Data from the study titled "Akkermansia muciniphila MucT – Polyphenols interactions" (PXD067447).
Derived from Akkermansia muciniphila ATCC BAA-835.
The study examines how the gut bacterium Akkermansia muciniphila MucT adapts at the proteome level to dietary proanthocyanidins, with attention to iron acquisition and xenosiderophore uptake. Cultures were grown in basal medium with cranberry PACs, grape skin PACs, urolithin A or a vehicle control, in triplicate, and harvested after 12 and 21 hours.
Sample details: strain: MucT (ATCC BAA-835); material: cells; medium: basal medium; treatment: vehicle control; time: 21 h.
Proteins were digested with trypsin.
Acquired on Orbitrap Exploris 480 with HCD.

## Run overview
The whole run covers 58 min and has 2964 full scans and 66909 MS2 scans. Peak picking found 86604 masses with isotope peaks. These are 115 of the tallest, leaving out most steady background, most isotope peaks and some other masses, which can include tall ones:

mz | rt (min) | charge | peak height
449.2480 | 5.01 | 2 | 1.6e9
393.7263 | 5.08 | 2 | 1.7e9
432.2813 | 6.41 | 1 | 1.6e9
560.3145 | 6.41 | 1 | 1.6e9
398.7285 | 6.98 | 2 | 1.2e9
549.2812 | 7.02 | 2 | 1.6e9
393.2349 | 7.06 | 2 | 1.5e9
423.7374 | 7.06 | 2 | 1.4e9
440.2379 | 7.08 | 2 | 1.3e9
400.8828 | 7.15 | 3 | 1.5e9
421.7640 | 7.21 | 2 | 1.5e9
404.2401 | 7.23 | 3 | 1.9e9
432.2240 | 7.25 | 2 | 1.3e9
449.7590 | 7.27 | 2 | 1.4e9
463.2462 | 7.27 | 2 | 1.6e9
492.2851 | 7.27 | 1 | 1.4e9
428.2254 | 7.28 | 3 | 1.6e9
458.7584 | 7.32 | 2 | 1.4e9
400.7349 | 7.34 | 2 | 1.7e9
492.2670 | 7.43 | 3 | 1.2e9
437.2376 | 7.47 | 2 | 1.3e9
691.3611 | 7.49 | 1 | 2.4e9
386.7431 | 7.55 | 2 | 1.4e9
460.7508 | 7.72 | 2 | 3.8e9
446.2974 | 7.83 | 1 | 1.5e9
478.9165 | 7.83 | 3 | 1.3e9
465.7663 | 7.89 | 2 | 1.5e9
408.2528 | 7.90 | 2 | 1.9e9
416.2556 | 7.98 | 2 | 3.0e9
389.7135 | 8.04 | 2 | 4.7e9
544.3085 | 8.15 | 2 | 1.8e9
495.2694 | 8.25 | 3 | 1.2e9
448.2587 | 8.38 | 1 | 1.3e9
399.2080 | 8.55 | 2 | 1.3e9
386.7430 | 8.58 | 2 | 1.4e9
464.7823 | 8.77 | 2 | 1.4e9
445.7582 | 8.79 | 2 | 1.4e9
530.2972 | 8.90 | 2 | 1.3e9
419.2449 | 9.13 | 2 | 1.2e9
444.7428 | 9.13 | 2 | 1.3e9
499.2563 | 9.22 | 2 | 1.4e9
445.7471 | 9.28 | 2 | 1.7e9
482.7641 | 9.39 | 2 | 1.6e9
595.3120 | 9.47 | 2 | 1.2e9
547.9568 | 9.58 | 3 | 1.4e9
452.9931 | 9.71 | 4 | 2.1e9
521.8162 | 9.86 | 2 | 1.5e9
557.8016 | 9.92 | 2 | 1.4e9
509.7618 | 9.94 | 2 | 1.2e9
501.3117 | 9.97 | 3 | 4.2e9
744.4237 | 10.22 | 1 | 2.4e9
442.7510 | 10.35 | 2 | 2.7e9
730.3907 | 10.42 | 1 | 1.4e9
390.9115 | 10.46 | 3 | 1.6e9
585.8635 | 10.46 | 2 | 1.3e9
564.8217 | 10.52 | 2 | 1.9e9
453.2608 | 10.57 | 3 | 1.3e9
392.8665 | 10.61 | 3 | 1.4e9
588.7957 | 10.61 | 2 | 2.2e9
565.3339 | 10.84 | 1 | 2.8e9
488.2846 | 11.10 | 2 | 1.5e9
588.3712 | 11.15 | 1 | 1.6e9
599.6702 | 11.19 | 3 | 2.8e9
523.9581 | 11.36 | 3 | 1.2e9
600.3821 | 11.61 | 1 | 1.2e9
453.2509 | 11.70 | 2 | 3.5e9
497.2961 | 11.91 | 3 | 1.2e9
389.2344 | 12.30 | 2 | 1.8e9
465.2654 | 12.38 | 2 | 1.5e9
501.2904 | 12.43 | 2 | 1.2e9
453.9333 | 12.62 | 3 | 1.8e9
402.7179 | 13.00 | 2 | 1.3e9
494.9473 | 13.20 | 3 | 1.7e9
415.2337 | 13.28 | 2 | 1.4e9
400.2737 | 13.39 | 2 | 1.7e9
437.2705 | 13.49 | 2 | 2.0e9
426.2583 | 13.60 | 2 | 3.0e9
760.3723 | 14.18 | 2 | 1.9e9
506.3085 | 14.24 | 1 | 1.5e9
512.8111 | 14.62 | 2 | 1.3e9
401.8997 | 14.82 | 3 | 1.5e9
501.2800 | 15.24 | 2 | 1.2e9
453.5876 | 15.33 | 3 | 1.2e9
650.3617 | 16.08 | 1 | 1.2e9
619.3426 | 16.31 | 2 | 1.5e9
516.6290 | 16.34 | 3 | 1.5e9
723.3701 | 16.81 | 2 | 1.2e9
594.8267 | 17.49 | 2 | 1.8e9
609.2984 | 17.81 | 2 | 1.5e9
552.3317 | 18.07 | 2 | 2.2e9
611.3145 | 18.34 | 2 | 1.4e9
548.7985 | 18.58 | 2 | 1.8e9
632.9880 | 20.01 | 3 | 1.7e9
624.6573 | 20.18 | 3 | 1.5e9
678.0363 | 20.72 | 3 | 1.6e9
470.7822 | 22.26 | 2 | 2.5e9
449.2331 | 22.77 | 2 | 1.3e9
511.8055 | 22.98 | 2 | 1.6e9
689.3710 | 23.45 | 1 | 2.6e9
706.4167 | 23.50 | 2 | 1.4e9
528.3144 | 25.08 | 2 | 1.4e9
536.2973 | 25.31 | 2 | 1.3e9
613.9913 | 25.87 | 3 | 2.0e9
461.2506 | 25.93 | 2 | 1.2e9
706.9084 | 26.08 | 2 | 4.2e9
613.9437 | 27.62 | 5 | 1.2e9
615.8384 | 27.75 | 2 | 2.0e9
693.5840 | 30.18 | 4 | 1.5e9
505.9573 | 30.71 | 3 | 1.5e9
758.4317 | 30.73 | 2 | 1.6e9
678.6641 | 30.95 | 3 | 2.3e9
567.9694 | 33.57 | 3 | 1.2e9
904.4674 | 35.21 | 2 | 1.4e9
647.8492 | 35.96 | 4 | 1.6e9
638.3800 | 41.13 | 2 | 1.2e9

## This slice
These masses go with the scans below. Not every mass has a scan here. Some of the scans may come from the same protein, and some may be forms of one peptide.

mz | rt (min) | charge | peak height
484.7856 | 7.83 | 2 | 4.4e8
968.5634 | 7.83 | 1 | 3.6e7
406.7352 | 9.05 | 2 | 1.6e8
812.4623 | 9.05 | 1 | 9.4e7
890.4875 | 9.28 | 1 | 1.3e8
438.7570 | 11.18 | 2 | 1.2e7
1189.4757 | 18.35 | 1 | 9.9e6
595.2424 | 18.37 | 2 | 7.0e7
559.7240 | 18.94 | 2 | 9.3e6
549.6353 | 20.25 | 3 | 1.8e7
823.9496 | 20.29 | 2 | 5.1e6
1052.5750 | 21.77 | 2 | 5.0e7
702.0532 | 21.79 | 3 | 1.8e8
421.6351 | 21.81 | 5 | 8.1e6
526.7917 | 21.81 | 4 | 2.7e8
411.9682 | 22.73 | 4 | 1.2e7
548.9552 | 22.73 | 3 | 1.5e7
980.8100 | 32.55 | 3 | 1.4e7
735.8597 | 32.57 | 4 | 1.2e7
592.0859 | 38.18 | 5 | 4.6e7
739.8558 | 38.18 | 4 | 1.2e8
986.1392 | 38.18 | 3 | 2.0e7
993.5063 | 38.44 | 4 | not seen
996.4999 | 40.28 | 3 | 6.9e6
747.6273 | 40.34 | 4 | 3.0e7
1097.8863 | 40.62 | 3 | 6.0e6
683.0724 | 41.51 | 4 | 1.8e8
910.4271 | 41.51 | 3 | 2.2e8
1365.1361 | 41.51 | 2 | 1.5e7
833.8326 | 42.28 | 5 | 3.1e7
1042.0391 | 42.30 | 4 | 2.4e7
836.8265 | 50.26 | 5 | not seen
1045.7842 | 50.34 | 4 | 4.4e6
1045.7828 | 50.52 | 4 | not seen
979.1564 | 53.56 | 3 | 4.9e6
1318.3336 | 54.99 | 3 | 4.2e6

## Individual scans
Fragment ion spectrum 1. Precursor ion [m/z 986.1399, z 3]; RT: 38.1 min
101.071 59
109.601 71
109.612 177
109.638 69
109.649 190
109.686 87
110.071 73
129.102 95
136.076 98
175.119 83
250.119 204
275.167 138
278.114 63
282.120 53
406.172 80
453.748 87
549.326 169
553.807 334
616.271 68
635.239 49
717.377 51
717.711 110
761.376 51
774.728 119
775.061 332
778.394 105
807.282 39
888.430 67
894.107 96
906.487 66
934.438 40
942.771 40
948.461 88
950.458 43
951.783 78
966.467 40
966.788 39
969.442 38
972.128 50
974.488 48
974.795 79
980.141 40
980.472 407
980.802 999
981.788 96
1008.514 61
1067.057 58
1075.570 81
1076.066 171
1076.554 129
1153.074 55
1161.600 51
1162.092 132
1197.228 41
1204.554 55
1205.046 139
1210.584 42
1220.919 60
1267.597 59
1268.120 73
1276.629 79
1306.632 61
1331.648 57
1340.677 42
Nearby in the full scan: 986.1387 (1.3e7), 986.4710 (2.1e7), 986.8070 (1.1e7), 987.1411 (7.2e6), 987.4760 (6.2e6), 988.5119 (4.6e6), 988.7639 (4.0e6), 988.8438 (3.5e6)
Fragment assignments: 980.802: prec-17^3+ M+1; 980.472: prec-17^3+; 553.807: y10^2+; 250.119: a2; 1076.066: y18^2+ M+1; 549.326: y4; 1205.046: b21^2+ M+1; 275.167: y4^2+; 1162.092: y20^2+ M+1; 778.394: y7; 136.076: immonium Y; 453.748: y8^2+; 175.119: y1; 1075.570: y18^2+; 406.172: b3; 906.487: y8; 278.114: b2; 1267.597: y22-17^2+; 101.071: immonium Q; 1067.057: y18-17^2+; 1331.648: y23-17^2+; 1153.074: y20-17^2+; 1204.554: b21^2+; 1161.600: y20^2+; 761.376: y7-17; 635.239: b5; 1210.584: y21-17^2+; 980.141: prec-18^3+; 807.282: b7
Sequences that fit: {"NYQNDGDSVYRLFYDTVKGGDFRAR": 0.90}

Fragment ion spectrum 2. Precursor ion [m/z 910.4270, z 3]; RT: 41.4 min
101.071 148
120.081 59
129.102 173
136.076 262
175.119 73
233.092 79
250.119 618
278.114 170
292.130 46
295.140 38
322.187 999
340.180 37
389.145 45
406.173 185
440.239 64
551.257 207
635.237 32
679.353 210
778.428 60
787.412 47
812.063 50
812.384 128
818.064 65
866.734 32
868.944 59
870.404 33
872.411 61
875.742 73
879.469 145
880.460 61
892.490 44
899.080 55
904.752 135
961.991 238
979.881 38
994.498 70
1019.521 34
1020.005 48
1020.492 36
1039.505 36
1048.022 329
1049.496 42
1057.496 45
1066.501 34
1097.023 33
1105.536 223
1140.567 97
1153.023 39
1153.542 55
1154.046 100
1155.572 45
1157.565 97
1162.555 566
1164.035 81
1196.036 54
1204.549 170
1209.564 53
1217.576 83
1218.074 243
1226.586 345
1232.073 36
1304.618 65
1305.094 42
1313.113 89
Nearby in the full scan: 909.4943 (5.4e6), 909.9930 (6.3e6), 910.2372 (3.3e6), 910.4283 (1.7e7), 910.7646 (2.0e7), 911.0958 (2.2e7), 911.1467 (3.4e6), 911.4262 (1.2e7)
Compared with scan 1, this peptide measures about 227.14 Da lighter. Recurring here: that scan's b2, b3, b5, b21^2+ and y1. Shifted by that mass, divided by the ion's charge: that scan's y4 to 322.187 (y2 here), y7 to 551.257 (y5 here), y8 to 679.353 (y6 here), y8^2+ to 340.180 (y6^2+ here), y10^2+ to 440.239 (y8^2+ here).
Fragment assignments: 322.187: y2; 250.119: a2; 1162.555: y20^2+; 1226.586: y21^2+; 1048.022: y18^2+; 136.076: immonium Y; 1218.074: y21-17^2+; 961.991: y16^2+; 1105.536: y19^2+; 679.353: y6; 551.257: y5; 406.173: b3; 1204.549: b21^2+; 278.114: b2; 101.071: immonium Q; 879.469: y8; 904.752: prec-17^3+; 1154.046: y20-17^2+; 1157.565: y10; 1217.576: y21-18^2+; 175.119: y1; 994.498: y9; 1304.618: y11; 440.239: y8^2+; 872.411: y22^3+; 778.428: y7; 868.944: y14^2+; 120.081: immonium F; 1153.542: y20-18^2+; 1196.036: b21-17^2+; 787.412: y13^2+; 292.130: int. YQ; 389.145: b3-17; 340.180: y6^2+; 1039.505: y18-17^2+; 1019.521: y17^2+; 1097.023: y19-17^2+; 635.237: b5
Sequences that fit: {"NYQNDGDSVYRLFYDTVKGGDFR": 0.99}

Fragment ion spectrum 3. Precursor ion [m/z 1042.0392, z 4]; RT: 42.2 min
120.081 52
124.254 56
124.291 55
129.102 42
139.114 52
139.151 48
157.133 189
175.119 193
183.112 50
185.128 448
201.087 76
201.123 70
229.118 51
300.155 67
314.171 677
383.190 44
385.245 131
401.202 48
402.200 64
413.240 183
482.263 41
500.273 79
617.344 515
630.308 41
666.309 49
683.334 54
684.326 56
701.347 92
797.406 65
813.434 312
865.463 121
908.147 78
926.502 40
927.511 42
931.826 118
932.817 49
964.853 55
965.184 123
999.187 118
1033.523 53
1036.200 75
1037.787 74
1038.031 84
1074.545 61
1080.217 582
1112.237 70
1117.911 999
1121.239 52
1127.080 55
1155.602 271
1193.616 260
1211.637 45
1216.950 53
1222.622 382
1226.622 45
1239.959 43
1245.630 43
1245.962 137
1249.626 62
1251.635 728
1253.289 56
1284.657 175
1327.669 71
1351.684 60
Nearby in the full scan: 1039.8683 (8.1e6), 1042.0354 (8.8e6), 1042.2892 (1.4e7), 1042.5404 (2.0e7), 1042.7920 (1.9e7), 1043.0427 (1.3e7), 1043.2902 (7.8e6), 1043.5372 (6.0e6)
Fragment assignments: 1117.911: y31^3+; 1251.635: y35^3+; 314.171: b3; 1080.217: y30^3+; 617.344: y11^2+; 185.128: b2; 1222.622: y34^3+; 813.434: y22^3+; 1155.602: y32^3+; 1193.616: y33^3+; 175.119: y1; 157.133: a2; 413.240: b4; 1284.657: y36^3+; 385.245: a4; 965.184: y27^3+ M+1; 865.463: y24^3+; 999.187: y28^3+; 931.826: y26^3+; 701.347: b7; 1038.031: prec-17^4+ M+1; 500.273: b5; 908.147: y25^3+; 201.087: int. AE; 1037.787: prec-17^4+; 1327.669: y37^3+; 201.123: int. EV-28; 300.155: int. AEV; 797.406: b8-17; 402.200: int. SSNI; 684.326: b7-17; 964.853: y27^3+; 683.334: b7-18; 120.081: immonium F; 229.118: int. EV; 927.511: b9; 926.502: y17^2+
Sequences that fit: {"LAEVSSNIIDQCVAQGVPFGREYGGLLDNRSFGGAQLKR": 0.90}

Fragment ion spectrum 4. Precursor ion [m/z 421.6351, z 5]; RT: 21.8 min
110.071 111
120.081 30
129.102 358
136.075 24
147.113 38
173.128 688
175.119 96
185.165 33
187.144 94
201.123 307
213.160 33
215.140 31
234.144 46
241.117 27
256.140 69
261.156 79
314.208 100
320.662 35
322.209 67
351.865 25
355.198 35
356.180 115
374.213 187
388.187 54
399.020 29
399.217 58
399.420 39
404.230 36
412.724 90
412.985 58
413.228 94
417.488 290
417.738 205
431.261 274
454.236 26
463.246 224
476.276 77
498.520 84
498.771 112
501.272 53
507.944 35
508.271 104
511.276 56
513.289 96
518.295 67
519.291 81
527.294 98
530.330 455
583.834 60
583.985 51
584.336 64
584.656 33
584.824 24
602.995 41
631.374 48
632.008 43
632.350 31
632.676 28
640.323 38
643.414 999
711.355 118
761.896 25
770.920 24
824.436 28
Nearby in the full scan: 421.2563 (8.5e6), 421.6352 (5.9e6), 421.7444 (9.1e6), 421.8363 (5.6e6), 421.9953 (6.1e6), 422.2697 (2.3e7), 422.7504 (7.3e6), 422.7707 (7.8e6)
Fragment assignments: 129.102: y1-18; 476.276: y4; 399.217: y17^5+ M+1; 583.985: y14^3+; 234.144: y2; 632.008: y16^3+; 602.995: y15^3+; 399.420: y17^5+ M+2; 147.113: y1; 355.198: b4; 399.020: y17^5+; 761.896: y12-17^2+; 136.075: immonium Y; 584.824: y9^2+
Sequences that fit: {"IPSGPIQDKWSKYKLESK": 0.90}
Likely interfering peptide: KEFILKTLAEHGAAR, 4+, precursor 421.74. Ions: 175.119: y1; 374.213: y4; 511.276: y5; 518.295: b4; 711.355: y7; 824.436: y8

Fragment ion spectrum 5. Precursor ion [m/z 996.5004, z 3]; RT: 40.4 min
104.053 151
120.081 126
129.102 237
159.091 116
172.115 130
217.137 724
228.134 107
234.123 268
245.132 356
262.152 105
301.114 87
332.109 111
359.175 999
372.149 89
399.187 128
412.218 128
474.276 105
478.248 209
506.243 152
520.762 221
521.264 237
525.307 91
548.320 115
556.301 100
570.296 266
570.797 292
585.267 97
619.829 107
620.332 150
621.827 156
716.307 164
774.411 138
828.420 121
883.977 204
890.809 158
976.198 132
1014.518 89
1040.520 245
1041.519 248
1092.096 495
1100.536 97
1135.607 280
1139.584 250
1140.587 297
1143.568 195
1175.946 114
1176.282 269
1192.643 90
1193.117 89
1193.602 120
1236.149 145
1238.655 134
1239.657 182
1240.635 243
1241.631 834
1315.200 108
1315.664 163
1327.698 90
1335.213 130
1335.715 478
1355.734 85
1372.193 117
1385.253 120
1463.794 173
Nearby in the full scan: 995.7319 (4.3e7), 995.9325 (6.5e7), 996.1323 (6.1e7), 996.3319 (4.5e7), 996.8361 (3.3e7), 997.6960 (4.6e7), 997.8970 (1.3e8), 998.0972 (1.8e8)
Fragment assignments: 359.175: b3; 1241.631: y22^2+; 217.137: a2; 245.132: b2; 129.102: y1-18; 478.248: a4; 883.977: y16^2+; 1143.568: y20^2+; 716.307: int. PVSDWM; 621.827: y11^2+; 506.243: b4; 104.053: immonium M; 399.187: int. PVSD; 412.218: int. PDAK; 120.081: immonium F; 1372.193: y24^2+; 159.091: immonium W; 548.320: y4; 585.267: int. PVSDW; 525.307: int. PDAKI; 1193.117: y21^2+; 1355.734: y12
Sequences that fit: {"MINFPVSDWMPDAKIPSGPIQDKWSK": 0.90}

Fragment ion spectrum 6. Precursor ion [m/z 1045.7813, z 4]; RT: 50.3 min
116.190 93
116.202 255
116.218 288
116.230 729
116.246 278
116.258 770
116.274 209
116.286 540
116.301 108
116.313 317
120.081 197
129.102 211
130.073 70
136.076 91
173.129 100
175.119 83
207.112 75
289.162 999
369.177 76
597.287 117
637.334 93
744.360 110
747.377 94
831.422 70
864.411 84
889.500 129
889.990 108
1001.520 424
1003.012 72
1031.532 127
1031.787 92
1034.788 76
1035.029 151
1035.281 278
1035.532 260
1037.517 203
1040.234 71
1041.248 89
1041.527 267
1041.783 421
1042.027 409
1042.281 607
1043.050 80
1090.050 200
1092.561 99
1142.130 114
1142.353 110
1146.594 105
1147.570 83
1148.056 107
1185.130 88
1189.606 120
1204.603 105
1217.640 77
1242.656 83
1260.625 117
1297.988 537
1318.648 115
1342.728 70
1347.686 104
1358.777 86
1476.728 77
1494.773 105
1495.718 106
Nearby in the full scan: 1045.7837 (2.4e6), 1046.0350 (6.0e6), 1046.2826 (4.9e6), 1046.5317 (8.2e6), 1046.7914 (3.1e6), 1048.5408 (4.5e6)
Fragment assignments: 289.162: y2; 1042.281: prec-17^4+ M+3; 1297.988: b36^3+; 1001.520: b18^2+; 1041.783: prec-17^4+ M+1; 1042.027: prec-17^4+ M+2; 1041.527: prec-17^4+; 1090.050: y20^2+; 120.081: immonium F; 1260.625: y23^2+; 1494.773: b28^2+; 747.377: y13^2+; 637.334: b11^2+; 136.076: immonium Y; 1147.570: y21^2+; 175.119: y1; 1476.728: y13-17
Sequences that fit: {"AREANVYRLAEVSSNIIDQCVAQGVPFGREYGGLLDNR": 0.60, "something unlisted": 0.40}

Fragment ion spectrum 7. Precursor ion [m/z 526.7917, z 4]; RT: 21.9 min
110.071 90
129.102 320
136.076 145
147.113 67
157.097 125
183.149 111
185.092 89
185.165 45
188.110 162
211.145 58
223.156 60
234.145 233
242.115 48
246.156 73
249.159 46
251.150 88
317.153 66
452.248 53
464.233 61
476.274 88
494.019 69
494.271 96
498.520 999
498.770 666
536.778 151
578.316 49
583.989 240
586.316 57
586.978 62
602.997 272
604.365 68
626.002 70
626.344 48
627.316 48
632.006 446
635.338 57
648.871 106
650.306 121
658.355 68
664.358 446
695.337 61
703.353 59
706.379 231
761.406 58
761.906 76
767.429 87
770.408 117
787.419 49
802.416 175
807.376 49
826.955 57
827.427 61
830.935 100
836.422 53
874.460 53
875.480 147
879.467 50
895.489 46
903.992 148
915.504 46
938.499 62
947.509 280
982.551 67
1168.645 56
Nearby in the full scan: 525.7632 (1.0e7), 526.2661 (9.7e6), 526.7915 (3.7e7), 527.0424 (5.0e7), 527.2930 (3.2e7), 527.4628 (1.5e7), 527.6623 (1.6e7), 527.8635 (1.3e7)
The same neutral mass as scan 4, in a different charge state and at about the same time. Shared peaks include that scan's y1, y2, y4, y14^3+, y15^3+ and y16^3+.
Fragment assignments: 498.520: y17^4+; 498.770: y17^4+ M+1; 632.006: y16^3+; 664.358: y17^3+; 129.102: y1-18; 947.509: y16^2+; 602.997: y15^3+; 583.989: y14^3+; 234.145: y2; 706.379: y11^2+; 903.992: y15^2+; 875.480: y14^2+; 136.076: immonium Y; 157.097: int. PS-28; 770.408: y12^2+; 183.149: a2; 648.871: y10^2+; 185.092: int. PS; 476.274: y4; 767.429: y6; 761.906: y12-17^2+; 604.365: y5; 982.551: y8; 147.113: y1; 938.499: y16-18^2+; 211.145: b2; 761.406: y12-18^2+; 826.955: y13^2+; 1168.645: y9; 452.248: b5; 242.115: int. PSG
Sequences that fit: {"IPSGPIQDKWSKYKLESK": 0.99}

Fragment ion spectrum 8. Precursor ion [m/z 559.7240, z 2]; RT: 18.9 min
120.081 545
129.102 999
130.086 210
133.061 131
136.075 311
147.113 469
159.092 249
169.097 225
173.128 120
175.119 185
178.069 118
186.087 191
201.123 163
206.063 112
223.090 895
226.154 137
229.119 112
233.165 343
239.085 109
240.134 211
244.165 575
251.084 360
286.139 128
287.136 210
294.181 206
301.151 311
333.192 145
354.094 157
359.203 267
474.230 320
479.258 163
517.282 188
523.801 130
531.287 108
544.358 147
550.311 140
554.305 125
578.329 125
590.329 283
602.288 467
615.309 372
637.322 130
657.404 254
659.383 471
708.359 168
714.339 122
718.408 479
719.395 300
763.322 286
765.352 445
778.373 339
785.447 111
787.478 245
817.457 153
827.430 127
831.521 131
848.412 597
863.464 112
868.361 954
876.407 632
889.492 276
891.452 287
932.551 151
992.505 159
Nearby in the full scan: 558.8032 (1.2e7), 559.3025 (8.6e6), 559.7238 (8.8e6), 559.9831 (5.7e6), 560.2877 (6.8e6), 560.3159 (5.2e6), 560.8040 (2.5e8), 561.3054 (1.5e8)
Fragment assignments: 868.361: y7; 223.090: a2; 120.081: immonium F; 602.288: y5; 765.352: y6; 251.084: b2; 474.230: y4; 136.075: immonium Y; 359.203: y3; 175.119: y1; 354.094: b3
Sequences that fit: {"CFCYQDSPR": 0.99}
Likely interfering peptide: TERLDYLKDQLRK, 3+, precursor 559.98. Ions: 147.113: y1; 544.358: y4; 615.309: b5; 659.383: y5; 778.373: b6; 787.478: y6; 891.452: b7

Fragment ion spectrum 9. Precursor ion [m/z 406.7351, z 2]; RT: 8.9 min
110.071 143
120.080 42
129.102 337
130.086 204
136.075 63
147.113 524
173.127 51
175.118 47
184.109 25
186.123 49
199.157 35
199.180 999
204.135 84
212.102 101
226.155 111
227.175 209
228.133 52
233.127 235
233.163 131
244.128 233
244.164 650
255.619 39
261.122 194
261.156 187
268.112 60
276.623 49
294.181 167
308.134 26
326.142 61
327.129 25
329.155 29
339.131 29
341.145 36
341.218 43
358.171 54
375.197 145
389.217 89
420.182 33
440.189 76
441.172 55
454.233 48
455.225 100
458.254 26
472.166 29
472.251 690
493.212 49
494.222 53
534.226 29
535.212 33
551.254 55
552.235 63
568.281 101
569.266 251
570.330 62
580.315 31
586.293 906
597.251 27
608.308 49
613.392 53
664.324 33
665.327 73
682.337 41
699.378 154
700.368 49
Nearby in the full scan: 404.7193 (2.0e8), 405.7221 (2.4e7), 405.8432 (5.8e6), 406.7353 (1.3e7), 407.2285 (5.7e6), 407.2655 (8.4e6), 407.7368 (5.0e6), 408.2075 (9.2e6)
Fragment assignments: 199.180: a2; 586.293: y5; 472.251: y4; 147.113: y1; 129.102: y1-18; 569.266: y5-17; 244.128: y2-17; 227.175: b2; 130.086: y1-17; 261.156: y2; 699.378: y6; 375.197: y3; 212.102: int. NP; 455.225: y4-17; 440.189: int. NPNN; 358.171: y3-17; 228.133: int. IN; 341.218: b3; 184.109: int. NP-28
Sequences that fit: {"LINPNNK": 0.99}

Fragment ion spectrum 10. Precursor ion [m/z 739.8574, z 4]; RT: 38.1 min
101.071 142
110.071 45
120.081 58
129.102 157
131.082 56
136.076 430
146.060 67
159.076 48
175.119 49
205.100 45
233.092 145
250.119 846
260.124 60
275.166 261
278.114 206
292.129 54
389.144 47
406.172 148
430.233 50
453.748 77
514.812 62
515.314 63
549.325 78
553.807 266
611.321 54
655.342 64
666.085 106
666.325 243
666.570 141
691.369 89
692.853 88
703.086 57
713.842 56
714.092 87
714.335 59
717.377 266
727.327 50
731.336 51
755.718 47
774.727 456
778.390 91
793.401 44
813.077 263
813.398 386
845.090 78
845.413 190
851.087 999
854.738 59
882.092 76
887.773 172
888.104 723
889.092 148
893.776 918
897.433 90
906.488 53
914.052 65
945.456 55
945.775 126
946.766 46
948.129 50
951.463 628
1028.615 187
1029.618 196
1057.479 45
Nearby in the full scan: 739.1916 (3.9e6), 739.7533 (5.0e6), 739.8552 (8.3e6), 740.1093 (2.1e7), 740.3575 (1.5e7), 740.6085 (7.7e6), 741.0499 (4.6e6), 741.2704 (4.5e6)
Same neutral mass as scan 1, in a different charge state and at about the same time. The peaks in common include scan 1's b3, y1, y4, y4^2+, y7, y8, y8^2+ and y10^2+.
Fragment assignments: 851.087: y22^3+; 893.776: y23^3+; 250.119: a2; 774.727: y20^3+; 136.076: immonium Y; 717.377: y18^3+; 553.807: y10^2+; 275.166: y4^2+; 278.114: b2; 406.172: b3; 101.071: immonium Q; 778.390: y7; 692.853: y12^2+; 549.325: y4; 453.748: y8^2+; 655.342: y16^3+; 120.081: immonium F; 292.129: int. YQ; 611.321: y11^2+; 906.488: y8; 948.129: y24^3+; 175.119: y1; 389.144: b3-17; 755.718: y19^3+
Sequences that fit: {"NYQNDGDSVYRLFYDTVKGGDFRAR": 0.99}

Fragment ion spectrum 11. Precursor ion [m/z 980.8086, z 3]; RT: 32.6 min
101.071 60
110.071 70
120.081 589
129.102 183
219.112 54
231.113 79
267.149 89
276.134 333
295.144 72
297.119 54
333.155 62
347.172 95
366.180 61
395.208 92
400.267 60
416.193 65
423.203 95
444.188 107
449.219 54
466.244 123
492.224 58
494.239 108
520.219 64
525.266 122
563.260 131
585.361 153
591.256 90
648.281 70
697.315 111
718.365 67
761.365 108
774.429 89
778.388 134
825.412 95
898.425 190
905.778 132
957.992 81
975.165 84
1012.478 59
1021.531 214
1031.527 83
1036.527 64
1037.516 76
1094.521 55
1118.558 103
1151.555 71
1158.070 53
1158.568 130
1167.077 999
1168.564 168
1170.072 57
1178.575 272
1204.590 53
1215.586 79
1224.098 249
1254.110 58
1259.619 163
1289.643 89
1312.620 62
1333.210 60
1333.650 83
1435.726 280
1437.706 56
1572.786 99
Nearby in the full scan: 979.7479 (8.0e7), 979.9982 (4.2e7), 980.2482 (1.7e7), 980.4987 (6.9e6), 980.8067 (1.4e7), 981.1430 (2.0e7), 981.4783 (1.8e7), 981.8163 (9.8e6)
Fragment assignments: 1167.077: y20^2+; 120.081: immonium F; 276.134: b3; 1435.726: y13; 1224.098: y21^2+; 1021.531: y9; 129.102: y1-18; 1259.619: y22^2+; 778.388: y14-17^2+; 1158.568: y20-17^2+; 466.244: a5; 525.266: y4; 697.315: y6; 494.239: b5; 761.365: int. PC(+71.04)FTQI; 1118.558: y19^2+; 1572.786: y14; 423.203: b4; 825.412: y7; 395.208: a4; 591.256: b6-17; 267.149: int. FF-28; 1031.527: y18^2+; 957.992: y17^2+; 1215.586: y21-17^2+; 295.144: int. FF; 648.281: int. PC(+71.04)FTQ; 110.071: immonium H; 718.365: y13^2+; 333.155: int. FAN; 366.180: int. AFF; 101.071: a2; 219.112: int. AF; 1158.070: y20-18^2+
Sequences that fit: {"GAFFANPC(+71.04)FTQIHPTCIPVKGDYQSK": 0.90}

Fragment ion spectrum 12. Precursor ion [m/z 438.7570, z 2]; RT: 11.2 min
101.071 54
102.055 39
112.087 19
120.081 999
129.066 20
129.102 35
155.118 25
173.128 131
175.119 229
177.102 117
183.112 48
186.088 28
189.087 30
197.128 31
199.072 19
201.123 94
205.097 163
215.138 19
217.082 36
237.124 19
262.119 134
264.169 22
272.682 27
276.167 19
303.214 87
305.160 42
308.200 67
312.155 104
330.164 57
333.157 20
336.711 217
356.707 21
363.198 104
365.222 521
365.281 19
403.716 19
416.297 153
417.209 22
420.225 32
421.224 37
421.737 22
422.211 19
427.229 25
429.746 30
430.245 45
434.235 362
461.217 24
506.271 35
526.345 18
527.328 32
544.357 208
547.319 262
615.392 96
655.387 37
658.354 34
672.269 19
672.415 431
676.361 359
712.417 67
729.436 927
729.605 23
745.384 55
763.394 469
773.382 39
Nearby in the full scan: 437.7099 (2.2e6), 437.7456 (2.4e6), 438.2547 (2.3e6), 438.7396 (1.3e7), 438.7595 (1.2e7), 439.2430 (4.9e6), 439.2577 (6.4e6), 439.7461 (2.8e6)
Fragment assignments: 120.081: immonium F; 729.436: y7; 365.222: y7^2+; 672.415: y6; 175.119: y1; 336.711: y6^2+; 544.357: y4; 205.097: b2; 416.297: y3; 262.119: b3; 177.102: a2; 615.392: y5; 303.214: y2; 308.200: y5^2+; 712.417: y7-17; 101.071: immonium Q; 430.245: prec-17^2+; 305.160: a4; 655.387: y6-17; 527.328: y4-17; 186.088: int. GGA; 272.682: y4^2+; 461.217: b5; 264.169: y4-17^2+; 356.707: y7-17^2+; 129.066: int. GA; 333.157: b4; 112.087: immonium R-17; 526.345: y4-18
Sequences that fit: {"FGGAQLKR": 0.99}

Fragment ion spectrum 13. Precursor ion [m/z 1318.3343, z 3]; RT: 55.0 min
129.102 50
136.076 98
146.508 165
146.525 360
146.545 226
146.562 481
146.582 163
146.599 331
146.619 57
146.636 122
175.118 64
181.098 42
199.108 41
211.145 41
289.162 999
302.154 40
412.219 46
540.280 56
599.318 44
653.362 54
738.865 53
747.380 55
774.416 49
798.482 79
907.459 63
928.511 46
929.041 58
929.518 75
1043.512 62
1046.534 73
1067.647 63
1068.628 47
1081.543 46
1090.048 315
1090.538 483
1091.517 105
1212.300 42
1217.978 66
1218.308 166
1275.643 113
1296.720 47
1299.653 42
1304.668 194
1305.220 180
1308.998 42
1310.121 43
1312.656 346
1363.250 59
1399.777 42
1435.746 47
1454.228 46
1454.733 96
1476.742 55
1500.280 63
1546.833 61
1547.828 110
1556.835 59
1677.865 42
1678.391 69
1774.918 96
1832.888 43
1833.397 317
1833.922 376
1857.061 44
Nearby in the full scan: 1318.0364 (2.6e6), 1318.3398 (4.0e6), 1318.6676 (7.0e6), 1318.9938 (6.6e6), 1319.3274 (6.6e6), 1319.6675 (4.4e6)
Fragment assignments: 289.162: y2; 1312.656: prec-17^3+; 1090.048: y20^2+; 136.076: immonium Y; 1774.918: b16; 1454.733: y27^2+ M+1; 1046.534: b9; 175.118: y1; 907.459: y8; 1476.742: y13-17; 747.380: y13^2+; 738.865: y13-17^2+; 1454.228: y27^2+; 1081.543: y20-17^2+; 1832.888: b34^2+
Sequences that fit: {"EANVYRLAEVSSNIIDQCVAQGVPFGREYGGLLDNR": 0.60, "something unlisted": 0.40}

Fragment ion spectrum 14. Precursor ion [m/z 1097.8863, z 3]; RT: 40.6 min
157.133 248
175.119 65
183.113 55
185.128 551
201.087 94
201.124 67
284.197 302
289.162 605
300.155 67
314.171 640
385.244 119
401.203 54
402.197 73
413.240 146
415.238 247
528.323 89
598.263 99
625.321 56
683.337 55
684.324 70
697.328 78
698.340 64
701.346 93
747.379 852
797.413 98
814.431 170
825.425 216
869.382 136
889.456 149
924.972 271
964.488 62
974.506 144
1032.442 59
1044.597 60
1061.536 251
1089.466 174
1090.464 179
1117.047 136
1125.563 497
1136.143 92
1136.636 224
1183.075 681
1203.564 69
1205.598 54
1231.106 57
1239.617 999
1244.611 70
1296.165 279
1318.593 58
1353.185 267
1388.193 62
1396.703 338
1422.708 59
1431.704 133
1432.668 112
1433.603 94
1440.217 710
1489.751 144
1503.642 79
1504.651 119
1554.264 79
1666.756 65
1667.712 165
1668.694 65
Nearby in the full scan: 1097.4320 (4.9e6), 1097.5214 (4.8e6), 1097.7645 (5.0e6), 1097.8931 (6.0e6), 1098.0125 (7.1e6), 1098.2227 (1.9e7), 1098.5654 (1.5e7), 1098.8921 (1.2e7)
Compared with scan 3, the neutral mass is about 873.49 Da lighter. Recurring here: scan 3's b2, b3, b4, b7 and y1.
Fragment assignments: 1239.617: y22^2+; 747.379: y13^2+; 1440.217: y26^2+; 1183.075: y21^2+; 314.171: b3; 289.162: y2; 185.128: b2; 1125.563: y20^2+; 1396.703: y12; 284.197: int. GLL; 1296.165: y23^2+; 924.972: y17^2+; 1353.185: y24^2+; 1061.536: y19^2+; 157.133: a2; 825.425: y15^2+; 814.431: b8; 889.456: y16^2+; 413.240: b4; 1489.751: y27^2+; 974.506: y18^2+; 1117.047: y20-17^2+; 1431.704: y26-17^2+; 385.244: a4; 797.413: b8-17; 201.087: int. AE; 701.346: b7; 1554.264: y28^2+; 402.197: int. SSNI; 684.324: b7-17; 300.155: int. AEV; 175.119: y1; 1388.193: b26^2+; 1231.106: y22-17^2+; 625.321: y11^2+; 683.337: b7-18
Sequences that fit: {"LAEVSSNIIDQC(+71.04)VAQGVPFGREYGGLLDNR": 0.90}

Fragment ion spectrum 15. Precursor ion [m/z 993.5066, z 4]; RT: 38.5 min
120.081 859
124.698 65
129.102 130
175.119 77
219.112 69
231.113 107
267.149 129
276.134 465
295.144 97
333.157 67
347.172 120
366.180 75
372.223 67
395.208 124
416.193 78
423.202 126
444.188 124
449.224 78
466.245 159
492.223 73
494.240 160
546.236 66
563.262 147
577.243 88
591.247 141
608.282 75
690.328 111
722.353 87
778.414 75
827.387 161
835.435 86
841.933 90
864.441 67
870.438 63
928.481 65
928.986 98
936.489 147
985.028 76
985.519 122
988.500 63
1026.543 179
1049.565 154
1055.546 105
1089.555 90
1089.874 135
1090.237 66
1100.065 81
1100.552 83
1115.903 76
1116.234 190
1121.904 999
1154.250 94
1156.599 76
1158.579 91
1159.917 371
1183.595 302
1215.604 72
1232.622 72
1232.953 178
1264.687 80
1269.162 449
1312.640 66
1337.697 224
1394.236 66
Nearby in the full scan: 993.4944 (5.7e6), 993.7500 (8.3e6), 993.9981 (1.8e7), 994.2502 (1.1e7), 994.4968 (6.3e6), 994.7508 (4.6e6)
Fragment assignments: 1121.904: y29^3+; 120.081: immonium F; 276.134: b3; 1269.162: y22^2+; 1159.917: y30^3+; 1183.595: y31^3+; 1337.697: y23^2+; 1026.543: y18^2+; 1232.953: y32^3+ M+1; 494.240: b5; 466.245: a5; 1049.565: y9; 936.489: y8; 267.149: int. FF-28; 423.202: b4; 395.208: a4; 690.328: int. PCFTQI; 928.986: y16^2+ M+1; 295.144: int. FF; 1089.555: y28^3+; 577.243: int. PCFTQ; 722.353: y6; 835.435: y7; 1264.687: y11; 175.119: y1; 608.282: b6; 778.414: y13^2+; 366.180: int. AFF; 1232.622: y32^3+; 219.112: int. AF; 864.441: y15^2+; 333.157: int. FAN; 1394.236: y24^2+; 928.481: y16^2+
Sequences that fit: {"GAFFANPCFTQIHPTC(+71.04)IPVKGDYQSKLTLMSESLR": 0.35, "something unlisted": 0.65}

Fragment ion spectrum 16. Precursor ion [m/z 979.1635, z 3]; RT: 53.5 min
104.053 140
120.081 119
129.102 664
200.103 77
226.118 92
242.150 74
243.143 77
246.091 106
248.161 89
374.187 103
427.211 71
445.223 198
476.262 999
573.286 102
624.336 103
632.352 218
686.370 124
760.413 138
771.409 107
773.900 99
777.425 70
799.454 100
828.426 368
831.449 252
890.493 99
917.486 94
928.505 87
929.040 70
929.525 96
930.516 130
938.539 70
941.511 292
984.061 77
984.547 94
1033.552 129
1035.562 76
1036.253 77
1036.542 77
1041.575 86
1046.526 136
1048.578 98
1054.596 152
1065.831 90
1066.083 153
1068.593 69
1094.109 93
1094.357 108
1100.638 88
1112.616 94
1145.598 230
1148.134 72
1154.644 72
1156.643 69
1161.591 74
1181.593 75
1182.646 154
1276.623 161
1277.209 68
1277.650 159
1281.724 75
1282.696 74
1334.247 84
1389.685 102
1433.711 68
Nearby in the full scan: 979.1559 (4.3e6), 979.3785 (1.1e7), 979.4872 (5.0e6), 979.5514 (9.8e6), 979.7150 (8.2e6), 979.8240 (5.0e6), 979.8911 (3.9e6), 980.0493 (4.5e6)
Fragment assignments: 476.262: y4; 828.426: b7-18; 831.449: y8; 1145.598: b10; 632.352: y6; 1276.623: y12; 760.413: y7; 1046.526: b9; 930.516: y9; 120.081: immonium F; 1389.685: y13; 773.900: b14^2+; 917.486: b8; 1161.591: y11; 1433.711: b13
Sequences that fit: {"EANVYRLAEVSSNIIDQCVAQGVPFGR": 0.90}

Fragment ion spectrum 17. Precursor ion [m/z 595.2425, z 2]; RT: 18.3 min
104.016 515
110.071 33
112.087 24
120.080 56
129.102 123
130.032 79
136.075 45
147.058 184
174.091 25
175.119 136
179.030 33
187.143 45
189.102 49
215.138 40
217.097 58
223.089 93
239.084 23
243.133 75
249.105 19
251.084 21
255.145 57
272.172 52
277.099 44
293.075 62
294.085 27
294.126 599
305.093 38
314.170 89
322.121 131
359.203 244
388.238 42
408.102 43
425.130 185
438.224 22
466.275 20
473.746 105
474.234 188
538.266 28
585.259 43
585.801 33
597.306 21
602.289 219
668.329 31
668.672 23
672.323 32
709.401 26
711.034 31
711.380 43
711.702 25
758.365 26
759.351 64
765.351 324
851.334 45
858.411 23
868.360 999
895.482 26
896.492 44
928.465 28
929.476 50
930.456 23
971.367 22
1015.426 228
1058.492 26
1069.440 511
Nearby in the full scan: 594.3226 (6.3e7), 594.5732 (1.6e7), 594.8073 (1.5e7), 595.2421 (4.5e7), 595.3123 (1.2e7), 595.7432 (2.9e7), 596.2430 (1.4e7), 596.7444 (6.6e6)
Relative to scan 8, this peptide measures about 71.04 Da heavier. The peaks in common include scan 8's y1, y3, y4, y5, y6 and y7. Moved by the same mass: that scan's b2 to 322.121, b3 to 425.130.
Fragment assignments: 868.360: y7; 294.126: a2; 765.351: y6; 359.203: y3; 1015.426: y8; 602.289: y5; 474.234: y4; 425.130: b3; 147.058: a1; 175.119: y1; 322.121: b2; 223.089: int. FC-28; 255.145: y2-17; 120.080: immonium F; 272.172: y2; 136.075: immonium Y; 851.334: y7-17; 585.259: y5-17; 112.087: immonium R-17; 251.084: int. FC
Sequences that fit: {"C(+71.04)FCYQDSPR": 0.90}

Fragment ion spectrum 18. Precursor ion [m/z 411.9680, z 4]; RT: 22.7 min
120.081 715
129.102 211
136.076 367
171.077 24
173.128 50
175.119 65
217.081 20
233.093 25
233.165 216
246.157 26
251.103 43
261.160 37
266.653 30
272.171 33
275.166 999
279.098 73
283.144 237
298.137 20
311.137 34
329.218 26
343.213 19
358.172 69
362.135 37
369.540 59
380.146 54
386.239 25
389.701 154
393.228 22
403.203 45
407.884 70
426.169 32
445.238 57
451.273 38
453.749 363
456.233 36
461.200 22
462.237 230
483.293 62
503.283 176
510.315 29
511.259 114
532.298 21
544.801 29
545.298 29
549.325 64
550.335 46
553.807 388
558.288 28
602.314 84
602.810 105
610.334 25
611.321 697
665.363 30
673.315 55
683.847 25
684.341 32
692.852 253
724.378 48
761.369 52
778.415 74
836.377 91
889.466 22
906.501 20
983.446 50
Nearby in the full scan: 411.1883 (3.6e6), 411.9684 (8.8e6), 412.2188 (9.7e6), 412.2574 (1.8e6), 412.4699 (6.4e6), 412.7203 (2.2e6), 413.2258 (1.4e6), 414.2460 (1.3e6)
Against scan 1, the neutral mass is about 1311.55 Da lighter. The peaks in common include scan 1's y1, y4, y4^2+, y8^2+ and y10^2+.
Fragment assignments: 275.166: y4^2+; 120.081: immonium F; 611.321: y11^2+; 553.807: y10^2+; 136.076: immonium Y; 453.749: y8^2+; 692.852: y12^2+; 283.144: int. FY-28; 462.237: y12^3+; 233.165: a2; 503.283: y9^2+; 389.701: y7^2+; 511.259: y13^3+; 602.810: y11-17^2+; 602.314: y11-18^2+; 279.098: int. YD; 407.884: y11^3+; 358.172: int. KGGD; 175.119: y1; 549.325: y4; 369.540: y10^3+; 445.238: y8-17^2+; 380.146: int. YDT; 761.369: y7-17; 251.103: int. YD-28; 362.135: int. YDT-18; 261.160: b2; 311.137: int. FY; 684.341: y12-17^2+; 426.169: int. FYD; 266.653: y4-17^2+; 545.298: y10-17^2+; 544.801: y10-18^2+; 329.218: int. TVK; 246.157: y2; 386.239: int. TVKG; 683.847: y12-18^2+; 889.466: y8-17; 532.298: y4-17; 217.081: int. DT
Sequences that fit: {"LFYDTVKGGDFRAR": 0.99}

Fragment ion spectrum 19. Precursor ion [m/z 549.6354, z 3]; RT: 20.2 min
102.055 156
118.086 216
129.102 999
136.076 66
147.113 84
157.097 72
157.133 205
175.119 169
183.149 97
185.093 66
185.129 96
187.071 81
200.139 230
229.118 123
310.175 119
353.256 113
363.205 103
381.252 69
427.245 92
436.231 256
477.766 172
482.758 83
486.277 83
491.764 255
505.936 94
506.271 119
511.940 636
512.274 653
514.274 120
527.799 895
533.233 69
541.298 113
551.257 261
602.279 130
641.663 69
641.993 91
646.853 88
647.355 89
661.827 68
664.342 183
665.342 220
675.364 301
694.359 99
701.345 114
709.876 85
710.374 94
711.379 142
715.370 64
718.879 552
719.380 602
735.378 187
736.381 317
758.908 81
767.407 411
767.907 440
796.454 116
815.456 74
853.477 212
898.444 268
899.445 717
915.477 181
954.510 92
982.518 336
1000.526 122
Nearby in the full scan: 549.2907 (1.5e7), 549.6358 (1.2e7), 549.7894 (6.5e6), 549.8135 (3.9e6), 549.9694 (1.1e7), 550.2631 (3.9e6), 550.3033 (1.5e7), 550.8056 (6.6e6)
Relative to scan 7, this peptide measures about 457.25 Da lighter. The peaks in common include that scan's y1. Shifted by that mass, divided by the ion's charge: scan 7's y6 to 310.175 (y2 here), y9 to 711.379 (y5 here), y14^2+ to 646.853 (y10^2+ here), y15^2+ to 675.364 (y11^2+ here), y16^2+ to 718.879 (y12^2+ here).
Fragment assignments: 129.102: y1-18; 512.274: y13^3+ M+1; 511.940: y13^3+; 719.380: y12^2+ M+1; 718.879: y12^2+; 767.907: y13^2+ M+1; 767.407: y13^2+; 675.364: y11^2+; 711.379: y5; 310.175: y2; 694.359: y5-17; 183.149: a2; 710.374: y12-17^2+; 954.510: y7; 647.355: y10^2+ M+1; 646.853: y10^2+; 709.876: y12-18^2+; 147.113: y1; 136.076: immonium Y
Sequences that fit: {"IPSGPIQDKWSKYK": 0.99}

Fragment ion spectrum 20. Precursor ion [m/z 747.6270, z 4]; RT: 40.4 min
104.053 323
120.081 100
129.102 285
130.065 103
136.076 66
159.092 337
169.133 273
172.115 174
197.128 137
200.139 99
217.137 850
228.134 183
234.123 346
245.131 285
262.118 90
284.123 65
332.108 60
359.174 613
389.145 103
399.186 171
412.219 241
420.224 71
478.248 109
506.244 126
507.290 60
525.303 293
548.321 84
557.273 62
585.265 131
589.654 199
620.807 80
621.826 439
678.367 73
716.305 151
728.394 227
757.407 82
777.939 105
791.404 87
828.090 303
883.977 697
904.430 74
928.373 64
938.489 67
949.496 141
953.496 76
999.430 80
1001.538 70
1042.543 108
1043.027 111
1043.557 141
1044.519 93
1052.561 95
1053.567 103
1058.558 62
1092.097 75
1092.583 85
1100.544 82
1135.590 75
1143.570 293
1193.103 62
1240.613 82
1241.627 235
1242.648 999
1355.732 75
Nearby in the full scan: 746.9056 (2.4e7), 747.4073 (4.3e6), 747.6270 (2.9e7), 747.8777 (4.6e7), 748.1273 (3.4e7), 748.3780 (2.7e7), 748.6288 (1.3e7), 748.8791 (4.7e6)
Same neutral mass as scan 5, at another charge and at about the same time. Shared peaks include that scan's b4, y4, y11^2+, y12, y16^2+, y20^2+, y21^2+ and y22^2+.
Fragment assignments: 1242.648: y11; 217.137: a2; 883.977: y16^2+; 359.174: b3; 621.826: y11^2+; 234.123: int. NF-28; 159.092: immonium W; 104.053: immonium M; 828.090: y22^3+; 525.303: int. PDAKI; 1143.570: y20^2+; 129.102: y1-18; 245.131: b2; 169.133: int. PV-28; 412.219: int. PDAK; 1241.627: y22^2+; 589.654: y16^3+; 228.134: int. IN; 399.186: int. PVSD; 716.305: int. PVSDWM; 949.496: y17^2+; 197.128: int. PV; 585.265: int. PVSDW; 506.244: b4; 478.248: a4; 1042.543: y18^2+; 777.939: y14^2+; 389.145: int. SDW; 120.081: immonium F; 200.139: int. AK; 262.118: int. NF; 791.404: y6; 548.321: y4; 1355.732: y12; 904.430: b8; 678.367: y12^2+; 420.224: y3; 1001.538: y8; 284.123: int. PDA; 1058.558: y9; 1193.103: y21^2+
Sequences that fit: {"MINFPVSDWMPDAKIPSGPIQDKWSK": 0.99}

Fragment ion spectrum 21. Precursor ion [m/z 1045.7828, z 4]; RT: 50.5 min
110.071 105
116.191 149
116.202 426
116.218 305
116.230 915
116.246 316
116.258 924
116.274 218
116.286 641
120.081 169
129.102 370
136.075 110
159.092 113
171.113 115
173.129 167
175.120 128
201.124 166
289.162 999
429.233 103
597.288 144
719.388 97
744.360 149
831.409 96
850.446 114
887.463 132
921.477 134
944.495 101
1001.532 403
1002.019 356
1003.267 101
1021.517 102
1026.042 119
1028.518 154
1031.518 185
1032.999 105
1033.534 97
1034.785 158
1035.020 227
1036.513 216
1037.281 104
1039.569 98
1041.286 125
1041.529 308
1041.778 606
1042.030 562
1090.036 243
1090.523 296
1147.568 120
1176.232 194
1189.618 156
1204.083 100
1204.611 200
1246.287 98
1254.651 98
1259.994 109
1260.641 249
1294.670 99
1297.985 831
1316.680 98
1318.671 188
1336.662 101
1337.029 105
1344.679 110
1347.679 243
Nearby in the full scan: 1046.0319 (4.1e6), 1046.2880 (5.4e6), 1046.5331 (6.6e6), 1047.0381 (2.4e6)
Fragment assignments: 289.162: y2; 1297.985: b36^3+; 1041.778: prec-17^4+ M+1; 1042.030: prec-17^4+ M+2; 1001.532: b18^2+; 1041.529: prec-17^4+; 1260.641: y23^2+; 1090.036: y20^2+; 1036.513: y9; 120.081: immonium F; 887.463: b16^2+; 175.120: y1; 1041.286: prec-18^4+; 1147.568: y21^2+; 136.075: immonium Y; 1204.083: y22^2+; 1294.670: b24^2+
Sequences that fit: {"AREANVYRLAEVSSNIIDQCVAQGVPFGREYGGLLDNR": 0.60, "something unlisted": 0.40}

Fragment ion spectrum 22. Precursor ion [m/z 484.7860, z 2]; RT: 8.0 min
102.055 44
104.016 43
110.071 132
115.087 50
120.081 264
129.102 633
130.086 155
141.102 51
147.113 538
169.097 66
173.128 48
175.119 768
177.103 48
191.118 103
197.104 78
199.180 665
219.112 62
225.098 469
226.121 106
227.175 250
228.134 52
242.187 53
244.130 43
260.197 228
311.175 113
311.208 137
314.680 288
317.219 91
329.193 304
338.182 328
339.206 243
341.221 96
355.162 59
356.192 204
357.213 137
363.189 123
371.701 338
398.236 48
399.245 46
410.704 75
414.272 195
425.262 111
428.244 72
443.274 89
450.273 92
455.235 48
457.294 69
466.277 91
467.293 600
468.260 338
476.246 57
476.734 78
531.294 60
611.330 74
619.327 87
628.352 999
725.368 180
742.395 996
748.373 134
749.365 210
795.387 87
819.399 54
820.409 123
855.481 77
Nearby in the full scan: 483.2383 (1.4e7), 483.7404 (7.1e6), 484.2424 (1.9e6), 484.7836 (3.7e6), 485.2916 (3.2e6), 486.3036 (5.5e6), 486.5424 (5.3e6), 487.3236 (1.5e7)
Compared with scan 9, this peptide measures about 156.10 Da heavier. Recurring here: that scan's b2 and b3. Moved by the same mass: scan 9's y3 to 531.294 (y4 here), y4 to 628.352 (y5 here), y5 to 742.395 (y6 here), y6 to 855.481 (y7 here).
Fragment assignments: 628.352: y5; 742.395: y6; 175.119: y1; 199.180: a2; 371.701: y6^2+; 314.680: y5^2+; 227.175: b2; 725.368: y6-17; 363.189: y6-17^2+; 341.221: b3; 855.481: y7; 611.330: y5-17; 428.244: y7^2+; 531.294: y4; 399.245: y3-18
Sequences that fit: {"LINPNNKR": 0.99}

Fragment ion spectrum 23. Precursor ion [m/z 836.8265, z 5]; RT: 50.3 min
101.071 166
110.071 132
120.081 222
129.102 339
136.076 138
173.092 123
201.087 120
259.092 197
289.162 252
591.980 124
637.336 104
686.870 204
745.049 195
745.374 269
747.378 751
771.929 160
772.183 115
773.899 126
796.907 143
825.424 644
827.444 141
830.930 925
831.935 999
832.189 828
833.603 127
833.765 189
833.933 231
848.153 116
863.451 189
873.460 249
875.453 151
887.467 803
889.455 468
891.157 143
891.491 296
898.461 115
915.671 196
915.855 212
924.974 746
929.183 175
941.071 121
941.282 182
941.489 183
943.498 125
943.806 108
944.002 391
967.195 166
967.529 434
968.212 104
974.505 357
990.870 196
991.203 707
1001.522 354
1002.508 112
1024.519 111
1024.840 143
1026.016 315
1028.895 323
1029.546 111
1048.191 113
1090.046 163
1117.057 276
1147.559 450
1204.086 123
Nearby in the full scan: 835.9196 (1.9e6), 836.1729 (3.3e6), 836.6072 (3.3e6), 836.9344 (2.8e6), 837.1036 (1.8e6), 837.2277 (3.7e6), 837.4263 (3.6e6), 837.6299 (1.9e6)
Relative to scan 14, the neutral mass is about 888.46 Da heavier. Recurring here: that scan's y2, y13^2+, y15^2+, y16^2+, y17^2+ and y18^2+.
Fragment assignments: 830.930: b15^2+; 887.467: b16^2+; 747.378: y13^2+; 924.974: y17^2+; 825.424: y15^2+; 889.455: y16^2+; 1147.559: y21^2+; 944.002: b17^2+; 974.505: y18^2+; 1001.522: b18^2+; 1026.016: y19^2+; 1117.057: b20^2+; 289.162: y2; 120.081: immonium F; 686.870: b12^2+; 745.049: b20^3+; 101.071: immonium Q; 1090.046: y20^2+; 796.907: y14^2+; 136.076: immonium Y; 773.899: b14^2+; 591.980: b16^3+; 1204.086: y22^2+; 173.092: int. EA-28; 201.087: int. EA; 637.336: b11^2+
Sequences that fit: {"AREANVYRLAEVSSNIIDQCVAQGVPFGREYGGLLDNR": 0.90}

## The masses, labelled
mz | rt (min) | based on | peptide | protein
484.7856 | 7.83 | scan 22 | LINPNNKR | succinate dehydrogenase (B2UQS9)
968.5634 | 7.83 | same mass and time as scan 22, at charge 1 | LINPNNKR | succinate dehydrogenase (B2UQS9)
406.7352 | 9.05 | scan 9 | LINPNNK | succinate dehydrogenase (B2UQS9)
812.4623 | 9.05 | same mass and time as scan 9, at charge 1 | LINPNNK | succinate dehydrogenase (B2UQS9)
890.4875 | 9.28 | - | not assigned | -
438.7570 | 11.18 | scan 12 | FGGAQLKR | succinate dehydrogenase (B2UQS9)
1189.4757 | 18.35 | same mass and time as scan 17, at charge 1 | C(+71.04)FCYQDSPR | succinate dehydrogenase (B2UQS9)
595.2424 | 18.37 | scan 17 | C(+71.04)FCYQDSPR | succinate dehydrogenase (B2UQS9)
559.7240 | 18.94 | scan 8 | CFCYQDSPR | succinate dehydrogenase (B2UQS9)
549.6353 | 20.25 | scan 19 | IPSGPIQDKWSKYK | succinate dehydrogenase (B2UQS9)
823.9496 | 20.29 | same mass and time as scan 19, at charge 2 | IPSGPIQDKWSKYK | succinate dehydrogenase (B2UQS9)
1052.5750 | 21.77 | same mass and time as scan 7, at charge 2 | IPSGPIQDKWSKYKLESK | succinate dehydrogenase (B2UQS9)
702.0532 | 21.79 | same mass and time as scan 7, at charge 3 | IPSGPIQDKWSKYKLESK | succinate dehydrogenase (B2UQS9)
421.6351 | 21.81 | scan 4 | IPSGPIQDKWSKYKLESK | succinate dehydrogenase (B2UQS9)
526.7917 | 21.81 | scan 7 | IPSGPIQDKWSKYKLESK | succinate dehydrogenase (B2UQS9)
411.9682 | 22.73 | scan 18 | LFYDTVKGGDFRAR | succinate dehydrogenase (B2UQS9)
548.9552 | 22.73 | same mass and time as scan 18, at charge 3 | LFYDTVKGGDFRAR | succinate dehydrogenase (B2UQS9)
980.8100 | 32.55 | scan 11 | GAFFANPC(+71.04)FTQIHPTCIPVKGDYQSK | succinate dehydrogenase (B2UQS9)
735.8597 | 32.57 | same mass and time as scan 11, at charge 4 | GAFFANPC(+71.04)FTQIHPTCIPVKGDYQSK | succinate dehydrogenase (B2UQS9)
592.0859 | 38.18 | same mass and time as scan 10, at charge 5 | NYQNDGDSVYRLFYDTVKGGDFRAR | succinate dehydrogenase (B2UQS9)
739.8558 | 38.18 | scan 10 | NYQNDGDSVYRLFYDTVKGGDFRAR | succinate dehydrogenase (B2UQS9)
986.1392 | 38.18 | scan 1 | NYQNDGDSVYRLFYDTVKGGDFRAR | succinate dehydrogenase (B2UQS9)
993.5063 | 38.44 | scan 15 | GAFFANPCFTQIHPTC(+71.04)IPVKGDYQSKLTLMSESLR (only a guess) | succinate dehydrogenase (B2UQS9), if the peptide is right
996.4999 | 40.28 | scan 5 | MINFPVSDWMPDAKIPSGPIQDKWSK | succinate dehydrogenase (B2UQS9)
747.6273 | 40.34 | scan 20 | MINFPVSDWMPDAKIPSGPIQDKWSK | succinate dehydrogenase (B2UQS9)
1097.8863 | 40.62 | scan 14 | LAEVSSNIIDQC(+71.04)VAQGVPFGREYGGLLDNR | succinate dehydrogenase (B2UQS9)
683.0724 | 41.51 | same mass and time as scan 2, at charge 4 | NYQNDGDSVYRLFYDTVKGGDFR | succinate dehydrogenase (B2UQS9)
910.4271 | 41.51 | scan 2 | NYQNDGDSVYRLFYDTVKGGDFR | succinate dehydrogenase (B2UQS9)
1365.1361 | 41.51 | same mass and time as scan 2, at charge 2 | NYQNDGDSVYRLFYDTVKGGDFR | succinate dehydrogenase (B2UQS9)
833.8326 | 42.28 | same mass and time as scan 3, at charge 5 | LAEVSSNIIDQCVAQGVPFGREYGGLLDNRSFGGAQLKR | succinate dehydrogenase (B2UQS9)
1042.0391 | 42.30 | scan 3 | LAEVSSNIIDQCVAQGVPFGREYGGLLDNRSFGGAQLKR | succinate dehydrogenase (B2UQS9)
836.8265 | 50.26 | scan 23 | AREANVYRLAEVSSNIIDQCVAQGVPFGREYGGLLDNR | succinate dehydrogenase (B2UQS9)
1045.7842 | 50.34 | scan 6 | AREANVYRLAEVSSNIIDQCVAQGVPFGREYGGLLDNR (uncertain) | succinate dehydrogenase (B2UQS9), if the peptide is right
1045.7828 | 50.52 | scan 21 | AREANVYRLAEVSSNIIDQCVAQGVPFGREYGGLLDNR (uncertain) | succinate dehydrogenase (B2UQS9), if the peptide is right
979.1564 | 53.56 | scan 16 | EANVYRLAEVSSNIIDQCVAQGVPFGR | succinate dehydrogenase (B2UQS9)
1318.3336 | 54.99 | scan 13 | EANVYRLAEVSSNIIDQCVAQGVPFGREYGGLLDNR (uncertain) | succinate dehydrogenase (B2UQS9), if the peptide is right

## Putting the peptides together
- Scans 1, 2, 3, 4, 5, 7, 8, 9, 10, 11, 12, 14, 16, 17, 18, 19, 20, 22 and 23: 15 peptides of succinate dehydrogenase (Amuc_0985, B2UQS9). These scans cover residues 1-40, 69-77, 93-162 and 262-287 of its 652 residues. Scans 6, 13, 15 and 21 may belong here too.